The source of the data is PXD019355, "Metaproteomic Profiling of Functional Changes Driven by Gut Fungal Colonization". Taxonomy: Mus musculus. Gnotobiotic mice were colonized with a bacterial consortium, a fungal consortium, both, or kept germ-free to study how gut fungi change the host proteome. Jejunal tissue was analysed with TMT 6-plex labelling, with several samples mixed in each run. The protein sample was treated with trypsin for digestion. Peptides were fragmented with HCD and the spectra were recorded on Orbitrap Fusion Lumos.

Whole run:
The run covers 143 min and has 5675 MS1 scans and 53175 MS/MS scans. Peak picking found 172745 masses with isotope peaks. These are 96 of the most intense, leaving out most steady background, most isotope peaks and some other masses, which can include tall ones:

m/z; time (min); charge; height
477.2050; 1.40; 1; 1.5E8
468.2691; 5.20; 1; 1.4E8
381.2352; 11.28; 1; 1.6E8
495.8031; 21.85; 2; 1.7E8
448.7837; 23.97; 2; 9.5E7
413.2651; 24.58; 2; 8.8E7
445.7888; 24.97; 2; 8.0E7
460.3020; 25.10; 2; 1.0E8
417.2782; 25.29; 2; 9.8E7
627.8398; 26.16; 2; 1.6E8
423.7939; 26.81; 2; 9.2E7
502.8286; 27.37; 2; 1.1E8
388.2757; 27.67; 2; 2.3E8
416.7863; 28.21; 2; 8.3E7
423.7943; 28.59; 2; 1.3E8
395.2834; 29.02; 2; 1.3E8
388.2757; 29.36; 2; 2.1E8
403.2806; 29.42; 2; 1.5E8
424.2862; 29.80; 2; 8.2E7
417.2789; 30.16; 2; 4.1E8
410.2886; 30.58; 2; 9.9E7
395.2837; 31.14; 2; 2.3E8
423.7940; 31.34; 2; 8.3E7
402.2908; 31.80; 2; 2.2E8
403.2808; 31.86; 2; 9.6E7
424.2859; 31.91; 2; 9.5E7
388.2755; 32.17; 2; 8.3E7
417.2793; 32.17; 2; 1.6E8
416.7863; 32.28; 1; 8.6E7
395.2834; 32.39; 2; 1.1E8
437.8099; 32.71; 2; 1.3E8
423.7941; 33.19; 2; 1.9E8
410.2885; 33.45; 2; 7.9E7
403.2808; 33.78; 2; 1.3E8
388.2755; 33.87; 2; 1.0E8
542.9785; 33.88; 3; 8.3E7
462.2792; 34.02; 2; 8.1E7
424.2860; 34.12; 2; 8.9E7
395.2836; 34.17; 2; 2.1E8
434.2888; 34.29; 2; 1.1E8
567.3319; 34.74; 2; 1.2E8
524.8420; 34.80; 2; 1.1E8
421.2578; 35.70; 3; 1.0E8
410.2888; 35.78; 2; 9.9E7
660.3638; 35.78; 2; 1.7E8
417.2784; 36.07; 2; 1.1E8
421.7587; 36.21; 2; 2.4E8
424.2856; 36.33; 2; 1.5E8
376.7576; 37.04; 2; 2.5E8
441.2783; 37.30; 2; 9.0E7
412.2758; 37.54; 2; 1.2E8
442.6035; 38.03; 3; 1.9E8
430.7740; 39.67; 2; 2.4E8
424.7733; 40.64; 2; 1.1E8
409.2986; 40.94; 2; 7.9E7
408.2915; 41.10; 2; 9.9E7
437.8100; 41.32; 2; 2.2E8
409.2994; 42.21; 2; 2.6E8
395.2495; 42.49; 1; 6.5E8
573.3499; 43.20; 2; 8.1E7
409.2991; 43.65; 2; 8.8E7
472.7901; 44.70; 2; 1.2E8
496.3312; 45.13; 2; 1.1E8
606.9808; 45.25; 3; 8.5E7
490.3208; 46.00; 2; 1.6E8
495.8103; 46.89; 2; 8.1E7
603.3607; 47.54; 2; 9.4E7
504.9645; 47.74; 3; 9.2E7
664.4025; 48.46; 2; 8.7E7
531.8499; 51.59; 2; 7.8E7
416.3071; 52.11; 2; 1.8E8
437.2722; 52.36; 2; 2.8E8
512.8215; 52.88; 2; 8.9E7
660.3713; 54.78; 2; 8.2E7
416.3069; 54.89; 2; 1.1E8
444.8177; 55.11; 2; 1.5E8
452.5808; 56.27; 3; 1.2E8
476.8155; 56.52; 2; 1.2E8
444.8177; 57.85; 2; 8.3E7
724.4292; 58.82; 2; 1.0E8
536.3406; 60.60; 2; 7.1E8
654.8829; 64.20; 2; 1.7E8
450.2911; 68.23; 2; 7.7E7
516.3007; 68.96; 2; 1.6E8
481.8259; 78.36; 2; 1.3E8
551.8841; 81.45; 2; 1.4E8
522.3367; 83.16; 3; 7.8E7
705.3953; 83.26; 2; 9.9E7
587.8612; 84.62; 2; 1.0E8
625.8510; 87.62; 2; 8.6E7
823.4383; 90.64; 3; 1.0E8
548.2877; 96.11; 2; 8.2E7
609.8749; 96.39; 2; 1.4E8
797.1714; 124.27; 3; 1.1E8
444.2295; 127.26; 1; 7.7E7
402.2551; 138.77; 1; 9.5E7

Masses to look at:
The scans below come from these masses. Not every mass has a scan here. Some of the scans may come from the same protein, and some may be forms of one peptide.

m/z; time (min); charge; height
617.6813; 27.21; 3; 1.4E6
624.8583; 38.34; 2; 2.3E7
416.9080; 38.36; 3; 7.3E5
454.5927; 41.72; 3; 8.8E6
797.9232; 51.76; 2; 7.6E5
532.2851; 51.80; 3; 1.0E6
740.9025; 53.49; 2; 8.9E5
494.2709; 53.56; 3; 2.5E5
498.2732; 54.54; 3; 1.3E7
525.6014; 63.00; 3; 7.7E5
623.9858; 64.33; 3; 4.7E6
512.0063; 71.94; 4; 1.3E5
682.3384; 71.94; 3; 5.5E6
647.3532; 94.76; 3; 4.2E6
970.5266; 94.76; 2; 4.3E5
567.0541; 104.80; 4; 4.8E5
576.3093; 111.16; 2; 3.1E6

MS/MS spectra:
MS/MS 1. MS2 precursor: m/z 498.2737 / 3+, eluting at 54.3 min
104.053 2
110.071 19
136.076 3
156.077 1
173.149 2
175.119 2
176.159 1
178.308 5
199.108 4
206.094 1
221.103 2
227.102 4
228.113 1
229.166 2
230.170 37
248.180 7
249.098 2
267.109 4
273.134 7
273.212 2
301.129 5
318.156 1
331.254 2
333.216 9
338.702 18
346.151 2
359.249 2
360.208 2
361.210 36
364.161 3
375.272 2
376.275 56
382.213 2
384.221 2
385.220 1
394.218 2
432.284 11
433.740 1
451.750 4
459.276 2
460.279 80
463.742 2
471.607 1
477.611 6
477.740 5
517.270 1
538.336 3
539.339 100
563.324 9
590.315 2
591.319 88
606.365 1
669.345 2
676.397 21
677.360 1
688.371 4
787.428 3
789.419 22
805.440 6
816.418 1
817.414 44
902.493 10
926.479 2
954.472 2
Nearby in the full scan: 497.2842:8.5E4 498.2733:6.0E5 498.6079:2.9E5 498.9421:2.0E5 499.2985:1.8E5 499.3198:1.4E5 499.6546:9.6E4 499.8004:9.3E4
Ion assignments: immonium M = 104.053; immonium H = 110.071; immonium Y = 136.076; int. PE-CO = 199.108; int. PE = 227.102; whole tag = 230.170; int. EH-H2O = 249.098; int. EH = 267.109; int. HY-CO = 273.134; int. HY = 301.129; a1 = 333.216; y3²⁺ = 338.702; int. PEH-H2O = 346.151; y1-NH3 = 359.249; b1 = 361.210; int. PEH = 364.161; y1 = 376.275; y4-H2O²⁺ = 394.218; a2 = 432.284; y5²⁺ = 451.750; b2 = 460.279; b6²⁺ = 477.740; y6²⁺ = 517.270; y2 = 539.339; a3 = 563.324; b3 = 591.319; y3 = 676.397; b4 = 688.371; y4-H2O = 787.428; a5 = 789.419; y4 = 805.440; b5 = 817.414; y5 = 902.493; a6 = 926.479; b6 = 954.472
What it could be:
* [TMT6plex]-MVMPEHYK[TMT6plex]: 99%
From: Galectin-4 (Lgals4, Q8K419) (or a close relative)

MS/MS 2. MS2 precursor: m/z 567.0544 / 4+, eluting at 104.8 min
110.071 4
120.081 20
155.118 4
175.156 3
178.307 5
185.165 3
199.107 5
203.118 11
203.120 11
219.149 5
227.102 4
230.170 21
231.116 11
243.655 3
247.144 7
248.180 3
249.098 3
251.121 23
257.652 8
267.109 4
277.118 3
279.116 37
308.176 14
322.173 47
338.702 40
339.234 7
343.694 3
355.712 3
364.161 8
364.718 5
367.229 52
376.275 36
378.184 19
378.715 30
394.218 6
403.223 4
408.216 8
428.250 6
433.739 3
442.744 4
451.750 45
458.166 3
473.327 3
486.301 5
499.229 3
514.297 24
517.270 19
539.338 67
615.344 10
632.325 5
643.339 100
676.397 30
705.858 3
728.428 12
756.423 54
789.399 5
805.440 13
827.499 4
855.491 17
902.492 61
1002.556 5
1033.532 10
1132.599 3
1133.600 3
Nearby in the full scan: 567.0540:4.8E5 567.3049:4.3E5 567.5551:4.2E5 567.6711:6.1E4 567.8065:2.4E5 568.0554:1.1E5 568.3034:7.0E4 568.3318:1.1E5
Compared with scan 1, the neutral mass is about 772.39 Da heavier. Recurring here: that scan's y1, y2, y3, y3²⁺, y4, y5, y5²⁺ and y6²⁺. Moved by the same mass: scan 1's b1 to 1133.600 (b7 here).
Ion assignments: immonium H = 110.071; immonium F = 120.081; int. PE-CO = 199.107; int. MV-CO = 203.120; int. VF-CO = 219.149; int. PE = 227.102; whole tag = 230.170; int. MV = 231.116; int. VF = 247.144; int. EH-H2O = 249.098; int. FM-CO = 251.121; b2²⁺ = 257.652; int. EH = 267.109; int. FE = 277.118; int. FM = 279.116; b3²⁺ = 322.173; y3²⁺ = 338.702; a1 = 339.234; int. PEH = 364.161; b1 = 367.229; y1 = 376.275; int. VFM = 378.184; b4²⁺ = 378.715; y4-H2O²⁺ = 394.218; y4²⁺ = 403.223; b5²⁺ = 428.250; y5-H2O²⁺ = 442.744; y5²⁺ = 451.750; a2 = 486.301; b2 = 514.297; y6²⁺ = 517.270; y2 = 539.338; a3 = 615.344; y8²⁺ = 632.325; b3 = 643.339; y3 = 676.397; y9²⁺ = 705.858; a4 = 728.428; b4 = 756.423; y4 = 805.440; a5 = 827.499; b5 = 855.491; y5 = 902.492; b6 = 1002.556; y6 = 1033.532; y7 = 1132.599; b7 = 1133.600
What it could be:
* [TMT6plex]-HFELVFMVMPEHYK[TMT6plex]: 99%
From: Galectin-4 (Lgals4, Q8K419) (or a close relative)

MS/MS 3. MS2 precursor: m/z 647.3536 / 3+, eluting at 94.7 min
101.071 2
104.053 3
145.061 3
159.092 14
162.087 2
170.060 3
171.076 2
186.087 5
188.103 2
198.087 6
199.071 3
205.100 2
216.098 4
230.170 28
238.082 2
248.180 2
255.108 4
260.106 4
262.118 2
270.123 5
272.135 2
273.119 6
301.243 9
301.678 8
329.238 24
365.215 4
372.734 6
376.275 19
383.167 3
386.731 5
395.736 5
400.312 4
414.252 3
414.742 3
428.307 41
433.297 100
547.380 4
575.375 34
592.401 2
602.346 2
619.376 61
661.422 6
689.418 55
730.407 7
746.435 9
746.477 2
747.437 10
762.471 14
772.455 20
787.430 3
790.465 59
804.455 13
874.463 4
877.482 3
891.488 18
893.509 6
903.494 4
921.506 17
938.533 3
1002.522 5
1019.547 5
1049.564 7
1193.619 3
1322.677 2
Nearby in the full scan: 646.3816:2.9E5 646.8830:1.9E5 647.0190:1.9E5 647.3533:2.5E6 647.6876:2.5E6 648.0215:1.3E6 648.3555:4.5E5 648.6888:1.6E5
Ion assignments: immonium Q = 101.071; immonium M = 104.053; int. SG = 145.061; immonium W = 159.092; int. GQ = 186.087; int. NT-CO = 188.103; int. NT-H2O = 198.087; int. NT = 216.098; whole tag = 230.170; int. QSG-H2O = 255.108; int. MQ = 260.106; int. FN = 262.118; int. QSG = 273.119; a1 = 301.243; y3-NH3²⁺ = 301.678; b1 = 329.238; y1 = 376.275; a2 = 400.312; b2 = 428.307; y2 = 433.297; a3 = 547.380; b3 = 575.375; y3-NH3 = 602.346; y3 = 619.376; a4 = 661.422; b4 = 689.418; y4-NH3 = 730.407; y4 = 747.437; a5 = 762.471; b5-H2O = 772.455; y5-NH3 = 787.430; b5 = 790.465; y5 = 804.455; y6-NH3 = 874.463; y6 = 891.488; a6 = 893.509; b6-H2O = 903.494; b6 = 921.506; y7-NH3 = 1002.522; y7 = 1019.547; b7 = 1049.564; b9 = 1193.619
What it could be:
* [TMT6plex]-VVFNTMQSGQWGK[TMT6plex]: 99%
From: Galectin-4 (Lgals4, Q8K419)

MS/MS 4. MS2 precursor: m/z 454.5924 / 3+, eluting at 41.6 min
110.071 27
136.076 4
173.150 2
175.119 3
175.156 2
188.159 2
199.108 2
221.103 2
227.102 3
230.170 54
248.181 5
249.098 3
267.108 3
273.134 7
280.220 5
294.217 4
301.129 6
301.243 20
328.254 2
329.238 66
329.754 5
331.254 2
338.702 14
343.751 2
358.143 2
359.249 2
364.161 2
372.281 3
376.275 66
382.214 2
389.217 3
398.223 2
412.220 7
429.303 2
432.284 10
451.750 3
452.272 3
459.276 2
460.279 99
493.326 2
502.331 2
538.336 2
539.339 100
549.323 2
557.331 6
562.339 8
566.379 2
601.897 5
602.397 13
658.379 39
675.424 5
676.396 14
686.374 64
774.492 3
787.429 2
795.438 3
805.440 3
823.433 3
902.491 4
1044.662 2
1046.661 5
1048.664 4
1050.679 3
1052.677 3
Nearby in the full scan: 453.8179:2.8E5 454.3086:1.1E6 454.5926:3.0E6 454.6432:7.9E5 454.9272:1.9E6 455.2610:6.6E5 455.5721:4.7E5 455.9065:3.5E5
Against scan 1, this peptide measures about 131.04 Da lighter. Recurring here: scan 1's y1, y2, y3, y3²⁺, y4, y5 and y5²⁺. Shifted by that mass: that scan's b2 to 329.238 (b1 here), b3 to 460.279 (b2 here), b4 to 557.331 (b3 here), b5 to 686.374 (b4 here), b6 to 823.433 (b5 here).
Ion assignments: immonium H = 110.071; immonium Y = 136.076; int. PE-CO = 199.108; int. PE = 227.102; whole tag = 230.170; int. EH-H2O = 249.098; int. EH = 267.108; int. HY-CO = 273.134; int. HY = 301.129; a1 = 301.243; b1 = 329.238; y3²⁺ = 338.702; int. MPE = 358.143; y1-NH3 = 359.249; int. PEH = 364.161; y1 = 376.275; b5²⁺ = 412.220; a2 = 432.284; y5²⁺ = 451.750; b2 = 460.279; y2 = 539.339; b3 = 557.331; a4 = 658.379; y3 = 676.396; b4 = 686.374; y4-H2O = 787.429; a5 = 795.438; y4 = 805.440; b5 = 823.433; y5 = 902.491
What it could be:
* [TMT6plex]-VMPEHYK[TMT6plex]: 99%
From: Galectin-4 (Lgals4, Q8K419) (or a close relative)

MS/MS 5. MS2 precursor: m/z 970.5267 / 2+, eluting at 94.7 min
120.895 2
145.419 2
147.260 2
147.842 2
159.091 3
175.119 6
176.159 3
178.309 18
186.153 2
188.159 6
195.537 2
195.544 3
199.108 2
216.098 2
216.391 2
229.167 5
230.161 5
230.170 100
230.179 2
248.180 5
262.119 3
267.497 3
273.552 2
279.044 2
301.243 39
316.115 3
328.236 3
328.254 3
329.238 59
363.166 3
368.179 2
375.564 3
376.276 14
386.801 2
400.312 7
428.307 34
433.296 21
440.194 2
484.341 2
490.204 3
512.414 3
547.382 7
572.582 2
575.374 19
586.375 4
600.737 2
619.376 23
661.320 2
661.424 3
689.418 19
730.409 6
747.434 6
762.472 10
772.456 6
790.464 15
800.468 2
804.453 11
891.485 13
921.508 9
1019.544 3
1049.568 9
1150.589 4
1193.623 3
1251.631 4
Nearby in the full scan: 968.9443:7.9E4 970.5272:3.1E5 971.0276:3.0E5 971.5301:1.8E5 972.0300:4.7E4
The same neutral mass as scan 3, at another charge and at about the same time. Recurring here: that scan's b9, y1, y2, y3, y4, y5, y6 and y7.
Ion assignments: immonium W = 159.091; int. NT = 216.098; whole tag = 230.170; int. FN = 262.119; a1 = 301.243; b1 = 329.238; int. FNT = 363.166; y1 = 376.276; a2 = 400.312; b2 = 428.307; y2 = 433.296; a3 = 547.382; b3 = 575.374; y3 = 619.376; a4 = 661.424; b4 = 689.418; y4-NH3 = 730.409; y4 = 747.434; a5 = 762.472; b5-H2O = 772.456; b5 = 790.464; y5 = 804.453; y6 = 891.485; b6 = 921.508; y7 = 1019.544; b7 = 1049.568; y8 = 1150.589; b9 = 1193.623; y9 = 1251.631
What it could be:
* [TMT6plex]-VVFNTMQSGQWGK[TMT6plex]: 99%
From: Galectin-4 (Lgals4, Q8K419)

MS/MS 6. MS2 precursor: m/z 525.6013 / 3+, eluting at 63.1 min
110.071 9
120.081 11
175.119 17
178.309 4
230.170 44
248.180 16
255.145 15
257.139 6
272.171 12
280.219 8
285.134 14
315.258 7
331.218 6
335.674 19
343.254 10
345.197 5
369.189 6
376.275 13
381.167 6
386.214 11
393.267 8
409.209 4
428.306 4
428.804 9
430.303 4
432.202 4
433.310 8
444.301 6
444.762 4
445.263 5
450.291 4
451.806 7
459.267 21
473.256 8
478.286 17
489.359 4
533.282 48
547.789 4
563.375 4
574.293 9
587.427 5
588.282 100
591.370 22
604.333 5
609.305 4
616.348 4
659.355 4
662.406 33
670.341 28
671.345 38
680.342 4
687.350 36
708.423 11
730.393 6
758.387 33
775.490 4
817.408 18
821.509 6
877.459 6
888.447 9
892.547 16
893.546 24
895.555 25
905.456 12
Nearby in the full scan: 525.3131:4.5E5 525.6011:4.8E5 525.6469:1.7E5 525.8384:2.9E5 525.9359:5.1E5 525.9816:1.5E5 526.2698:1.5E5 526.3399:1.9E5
Ion assignments: immonium H = 110.071; immonium F = 120.081; y1 = 175.119; whole tag = 230.170; y2-NH3 = 255.145; int. FH-CO = 257.139; y2 = 272.171; int. FH = 285.134; y5²⁺ = 335.674; b1 = 345.197; y3-NH3 = 369.189; y3 = 386.214; y6²⁺ = 409.209; int. FHF = 432.202; a3 = 445.263; b3 = 473.256; y4 = 533.282; b4 = 588.282; a5 = 659.355; y5 = 670.341; b5 = 687.350; a6 = 730.393; b6 = 758.387; y6 = 817.408; a7 = 877.459; y7 = 888.447; b7 = 905.456
What it could be:
* [TMT6plex]-DGADVAFHFNPR: 99%
From: Galectin-4 (Lgals4, Q8K419) (or a close relative)

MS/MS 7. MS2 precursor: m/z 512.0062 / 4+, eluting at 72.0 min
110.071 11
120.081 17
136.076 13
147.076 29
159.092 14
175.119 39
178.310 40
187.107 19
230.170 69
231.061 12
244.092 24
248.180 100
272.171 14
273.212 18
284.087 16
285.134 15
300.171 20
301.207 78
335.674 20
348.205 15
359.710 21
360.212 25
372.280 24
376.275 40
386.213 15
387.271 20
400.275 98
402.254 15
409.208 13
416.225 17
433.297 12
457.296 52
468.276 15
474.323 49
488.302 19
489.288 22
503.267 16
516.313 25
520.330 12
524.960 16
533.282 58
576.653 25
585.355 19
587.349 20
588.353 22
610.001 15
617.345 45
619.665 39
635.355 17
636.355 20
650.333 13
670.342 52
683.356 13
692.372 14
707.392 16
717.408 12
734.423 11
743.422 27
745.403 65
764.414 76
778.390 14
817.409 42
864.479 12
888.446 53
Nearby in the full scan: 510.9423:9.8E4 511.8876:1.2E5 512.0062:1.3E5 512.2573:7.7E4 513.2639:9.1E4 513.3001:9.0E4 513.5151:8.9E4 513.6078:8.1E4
Against scan 6, the neutral mass is about 470.21 Da heavier. The peaks in common include that scan's y2, y3, y4, y5, y5²⁺, y6, y6²⁺ and y7.
Ion assignments: immonium H = 110.071; immonium F = 120.081; y1 = 175.119; whole tag = 230.170; int. DGA = 244.092; y2 = 272.171; a1 = 273.212; b1 = 301.207; y5²⁺ = 335.674; a2 = 372.280; y3 = 386.213; b2 = 400.275; y6²⁺ = 409.208; b3 = 457.296; y4 = 533.282; b4 = 585.355; y5 = 670.342; b5-NH3 = 683.356; y6 = 817.409; y7 = 888.446
What it could be:
* [TMT6plex]-AVGQDDGADVAFHFNPR: 99%
From: Galectin-4 (Lgals4, Q8K419) (or a close relative)

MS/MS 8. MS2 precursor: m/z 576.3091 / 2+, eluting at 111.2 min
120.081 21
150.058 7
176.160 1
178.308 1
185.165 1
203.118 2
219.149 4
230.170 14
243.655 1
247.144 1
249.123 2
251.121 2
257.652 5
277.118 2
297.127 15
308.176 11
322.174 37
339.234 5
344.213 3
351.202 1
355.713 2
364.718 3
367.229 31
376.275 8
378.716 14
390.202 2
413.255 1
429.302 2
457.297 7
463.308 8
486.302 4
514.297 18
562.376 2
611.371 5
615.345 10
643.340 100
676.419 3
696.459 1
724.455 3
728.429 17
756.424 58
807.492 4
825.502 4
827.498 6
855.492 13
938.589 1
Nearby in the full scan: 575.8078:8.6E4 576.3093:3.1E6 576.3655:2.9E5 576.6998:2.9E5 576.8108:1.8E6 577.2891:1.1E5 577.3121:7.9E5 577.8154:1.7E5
Compared with scan 2, the neutral mass is about 1113.58 Da lighter. The peaks in common include that scan's b1, b2, b3, b4, b4²⁺ and b5.
Ion assignments: immonium F = 120.081; y1 = 150.058; int. VF-CO = 219.149; whole tag = 230.170; int. VF = 247.144; int. FE-CO = 249.123; int. FE = 277.118; y2 = 297.127; a1 = 339.234; b1 = 367.229; b4²⁺ = 378.716; int. FEL = 390.202; a2 = 486.302; b2 = 514.297; a3 = 615.345; b3 = 643.340; a4 = 728.429; b4 = 756.424; a5 = 827.498; b5 = 855.492
What it could be:
* [TMT6plex]-HFELVFM: 99%
From: Galectin-4 (Lgals4, Q8K419) (or a close relative)

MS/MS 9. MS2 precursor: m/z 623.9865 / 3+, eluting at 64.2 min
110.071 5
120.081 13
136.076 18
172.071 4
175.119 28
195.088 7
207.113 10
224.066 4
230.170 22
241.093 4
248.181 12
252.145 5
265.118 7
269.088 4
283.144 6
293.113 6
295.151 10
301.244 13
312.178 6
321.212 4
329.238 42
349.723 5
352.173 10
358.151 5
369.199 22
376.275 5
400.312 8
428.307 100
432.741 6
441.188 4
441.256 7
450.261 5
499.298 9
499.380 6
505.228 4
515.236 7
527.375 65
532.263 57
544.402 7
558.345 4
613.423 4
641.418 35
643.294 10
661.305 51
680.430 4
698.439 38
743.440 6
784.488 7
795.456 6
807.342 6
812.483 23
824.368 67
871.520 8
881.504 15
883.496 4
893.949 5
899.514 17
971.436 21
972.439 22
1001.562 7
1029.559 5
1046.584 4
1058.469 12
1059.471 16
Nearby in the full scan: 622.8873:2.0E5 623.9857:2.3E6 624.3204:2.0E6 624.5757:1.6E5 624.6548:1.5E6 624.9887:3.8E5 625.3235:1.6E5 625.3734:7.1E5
Ion assignments: immonium H = 110.071; immonium F = 120.081; immonium Y = 136.076; int. NG = 172.071; y1 = 175.119; int. GH = 195.088; whole tag = 230.170; int. YE-CO = 265.118; int. YE = 293.113; y2-NH3 = 295.151; a1 = 301.244; y2 = 312.178; b1 = 329.238; y3-NH3 = 352.173; int. YGH = 358.151; y3 = 369.199; a2 = 400.312; b2 = 428.307; a3 = 499.380; y4-NH3 = 515.236; b3 = 527.375; y4 = 532.263; a4 = 613.423; b4 = 641.418; y5-H2O = 643.294; y5 = 661.305; b5-H2O = 680.430; b5 = 698.439; a6 = 784.488; b6-NH3 = 795.456; y6-NH3 = 807.342; b6 = 812.483; y6 = 824.368; a7 = 871.520; b7-H2O = 881.504; b7 = 899.514; y7 = 971.436; y7 M+1 = 972.439; b8-NH3 = 1029.559; b8 = 1046.584; y8 = 1058.469; y8 M+1 = 1059.471
What it could be:
* [TMT6plex]-VVVNGNSFYEYGHR: 99%
From: Galectin-4 (Lgals4, Q8K419)

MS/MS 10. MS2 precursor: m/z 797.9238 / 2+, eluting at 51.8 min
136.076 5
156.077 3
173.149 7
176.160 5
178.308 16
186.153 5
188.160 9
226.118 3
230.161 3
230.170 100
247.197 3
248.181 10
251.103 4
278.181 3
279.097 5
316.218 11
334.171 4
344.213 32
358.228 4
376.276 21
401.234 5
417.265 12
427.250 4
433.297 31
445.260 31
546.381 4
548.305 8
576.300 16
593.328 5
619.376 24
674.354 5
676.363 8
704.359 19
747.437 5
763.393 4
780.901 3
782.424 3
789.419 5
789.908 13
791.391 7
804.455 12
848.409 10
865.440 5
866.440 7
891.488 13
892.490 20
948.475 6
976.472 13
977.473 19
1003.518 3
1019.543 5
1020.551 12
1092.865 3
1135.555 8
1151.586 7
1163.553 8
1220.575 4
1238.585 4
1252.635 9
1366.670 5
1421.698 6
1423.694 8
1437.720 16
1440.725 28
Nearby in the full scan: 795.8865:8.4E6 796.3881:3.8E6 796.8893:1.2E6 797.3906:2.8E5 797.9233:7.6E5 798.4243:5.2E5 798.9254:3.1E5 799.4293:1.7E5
Compared with scan 5, the neutral mass is about 345.21 Da lighter. The peaks in common include scan 5's y1, y2, y3, y4, y5, y6 and y7. Shifted by that mass: scan 5's b4 to 344.213 (b1 here), b5 to 445.260 (b2 here), b6 to 576.300 (b3 here), b7 to 704.359 (b4 here), b9 to 848.409 (b6 here).
Ion assignments: whole tag = 230.170; a1 = 316.218; b1 = 344.213; y1 = 376.276; a2 = 417.265; b2-H2O = 427.250; y2 = 433.297; b2 = 445.260; a3 = 548.305; b3 = 576.300; y3 = 619.376; a4 = 676.363; b4 = 704.359; y4 = 747.437; a5 = 763.393; b5 = 791.391; y5 = 804.455; b6 = 848.409; y6 = 891.488; a7 = 948.475; b7 = 976.472; y7 = 1019.543
What it could be:
* [TMT6plex]-NTMQSGQWGK[TMT6plex]: 99%
From: Galectin-4 (Lgals4, Q8K419)

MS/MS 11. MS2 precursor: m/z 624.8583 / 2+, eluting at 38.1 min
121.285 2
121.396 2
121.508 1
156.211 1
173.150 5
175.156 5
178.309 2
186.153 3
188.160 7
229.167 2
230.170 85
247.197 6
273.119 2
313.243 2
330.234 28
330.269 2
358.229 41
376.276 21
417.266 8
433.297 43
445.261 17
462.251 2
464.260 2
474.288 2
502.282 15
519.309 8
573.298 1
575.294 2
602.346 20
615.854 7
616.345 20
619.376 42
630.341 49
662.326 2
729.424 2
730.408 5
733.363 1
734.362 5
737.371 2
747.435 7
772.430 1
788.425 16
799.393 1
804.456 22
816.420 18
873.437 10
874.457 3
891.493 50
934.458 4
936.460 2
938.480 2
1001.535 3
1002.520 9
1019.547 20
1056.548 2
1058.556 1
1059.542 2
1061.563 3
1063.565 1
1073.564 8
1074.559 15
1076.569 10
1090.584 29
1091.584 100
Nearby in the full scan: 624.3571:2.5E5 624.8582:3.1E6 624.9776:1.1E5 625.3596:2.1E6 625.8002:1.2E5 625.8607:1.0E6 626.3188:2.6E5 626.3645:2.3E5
Compared with scan 10, the neutral mass is about 346.13 Da lighter. Recurring here: scan 10's y1, y2, y3, y4, y5 and y6. Shifted by that mass: that scan's b4 to 358.229 (b1 here), b5 to 445.261 (b2 here), b6 to 502.282 (b3 here), b7 to 630.341 (b4 here).
Ion assignments: whole tag = 230.170; int. SGQ = 273.119; a1 = 330.234; b1 = 358.229; y1 = 376.276; a2 = 417.266; y2 = 433.297; b2 = 445.261; a3 = 474.288; b3 = 502.282; y3-NH3 = 602.346; p-H2O²⁺ = 615.854; p-NH3²⁺ = 616.345; y3 = 619.376; b4 = 630.341; y4-H2O = 729.424; y4-NH3 = 730.408; y4 = 747.435; a5 = 788.425; b5-NH3 = 799.393; y5 = 804.456; b5 = 816.420; b6 = 873.437; y6-NH3 = 874.457; y6 = 891.493
What it could be:
* [TMT6plex]-QSGQWGK[TMT6plex]: 99%
From: Galectin-4 (Lgals4, Q8K419)

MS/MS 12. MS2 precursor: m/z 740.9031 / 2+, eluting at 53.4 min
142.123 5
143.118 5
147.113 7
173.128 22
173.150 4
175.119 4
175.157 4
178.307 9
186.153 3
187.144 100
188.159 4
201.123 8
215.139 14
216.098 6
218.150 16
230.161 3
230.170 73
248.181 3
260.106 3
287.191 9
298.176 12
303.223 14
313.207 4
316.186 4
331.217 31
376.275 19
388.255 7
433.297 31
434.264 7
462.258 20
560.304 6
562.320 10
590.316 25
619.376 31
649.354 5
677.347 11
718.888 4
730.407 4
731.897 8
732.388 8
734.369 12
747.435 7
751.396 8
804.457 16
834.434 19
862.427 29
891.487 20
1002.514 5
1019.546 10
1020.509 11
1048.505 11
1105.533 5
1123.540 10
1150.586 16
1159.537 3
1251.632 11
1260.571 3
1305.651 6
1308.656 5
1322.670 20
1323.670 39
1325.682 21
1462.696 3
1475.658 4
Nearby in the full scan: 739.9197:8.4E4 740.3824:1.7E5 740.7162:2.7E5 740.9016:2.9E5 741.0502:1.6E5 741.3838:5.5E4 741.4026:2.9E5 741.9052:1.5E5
Against scan 10, the neutral mass is about 114.04 Da lighter. The peaks in common include that scan's y1, y2, y3, y4, y5, y6 and y7. Moved by the same mass: that scan's b2 to 331.217 (b1 here), b3 to 462.258 (b2 here), b4 to 590.316 (b3 here), b5 to 677.347 (b4 here), b6 to 734.369 (b5 here).
Ion assignments: int. QS = 216.098; whole tag = 230.170; int. MQ = 260.106; a1 = 303.223; b1 = 331.217; y1 = 376.275; y2 = 433.297; a2 = 434.264; b2 = 462.258; a3 = 562.320; b3 = 590.316; y3 = 619.376; a4 = 649.354; b4 = 677.347; y4-NH3 = 730.407; p-H2O²⁺ = 731.897; p-NH3²⁺ = 732.388; b5 = 734.369; y4 = 747.435; y5 = 804.457; a6 = 834.434; b6 = 862.427; y6 = 891.487; y7-NH3 = 1002.514; y7 = 1019.546; a7 = 1020.509; b7 = 1048.505; b8 = 1105.533; y8 = 1150.586
What it could be:
* [TMT6plex]-TMQSGQWGK[TMT6plex]: 99%
From: Galectin-4 (Lgals4, Q8K419)

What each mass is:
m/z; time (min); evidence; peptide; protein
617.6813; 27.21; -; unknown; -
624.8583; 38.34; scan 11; [TMT6plex]-QSGQWGK[TMT6plex]; Lgals4
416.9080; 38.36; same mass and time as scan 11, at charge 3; [TMT6plex]-QSGQWGK[TMT6plex]; Lgals4
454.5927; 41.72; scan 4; [TMT6plex]-VMPEHYK[TMT6plex]; Lgals4 (or a close relative)
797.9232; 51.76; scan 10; [TMT6plex]-NTMQSGQWGK[TMT6plex]; Lgals4
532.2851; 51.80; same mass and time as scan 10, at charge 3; [TMT6plex]-NTMQSGQWGK[TMT6plex]; Lgals4
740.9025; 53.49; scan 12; [TMT6plex]-TMQSGQWGK[TMT6plex]; Lgals4
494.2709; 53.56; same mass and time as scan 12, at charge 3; [TMT6plex]-TMQSGQWGK[TMT6plex]; Lgals4
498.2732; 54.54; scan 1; [TMT6plex]-MVMPEHYK[TMT6plex]; Lgals4 (or a close relative)
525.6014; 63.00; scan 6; [TMT6plex]-DGADVAFHFNPR; Lgals4 (or a close relative)
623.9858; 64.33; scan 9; [TMT6plex]-VVVNGNSFYEYGHR; Lgals4
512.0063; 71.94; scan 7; [TMT6plex]-AVGQDDGADVAFHFNPR; Lgals4 (or a close relative)
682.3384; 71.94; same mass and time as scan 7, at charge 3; [TMT6plex]-AVGQDDGADVAFHFNPR; Lgals4 (or a close relative)
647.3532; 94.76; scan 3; [TMT6plex]-VVFNTMQSGQWGK[TMT6plex]; Lgals4
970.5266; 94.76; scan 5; [TMT6plex]-VVFNTMQSGQWGK[TMT6plex]; Lgals4
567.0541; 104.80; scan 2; [TMT6plex]-HFELVFMVMPEHYK[TMT6plex]; Lgals4 (or a close relative)
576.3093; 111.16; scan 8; [TMT6plex]-HFELVFM; Lgals4 (or a close relative)

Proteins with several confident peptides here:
- Scans 1, 2, 3, 4, 5, 6, 7, 8, 9, 10, 11 and 12: 11 peptides of Galectin-4 (Lgals4, Q8K419). These scans cover residues 51-67, 74-86 and 100-127 of its 326 residues. 6 of the peptides could also come from a close relative.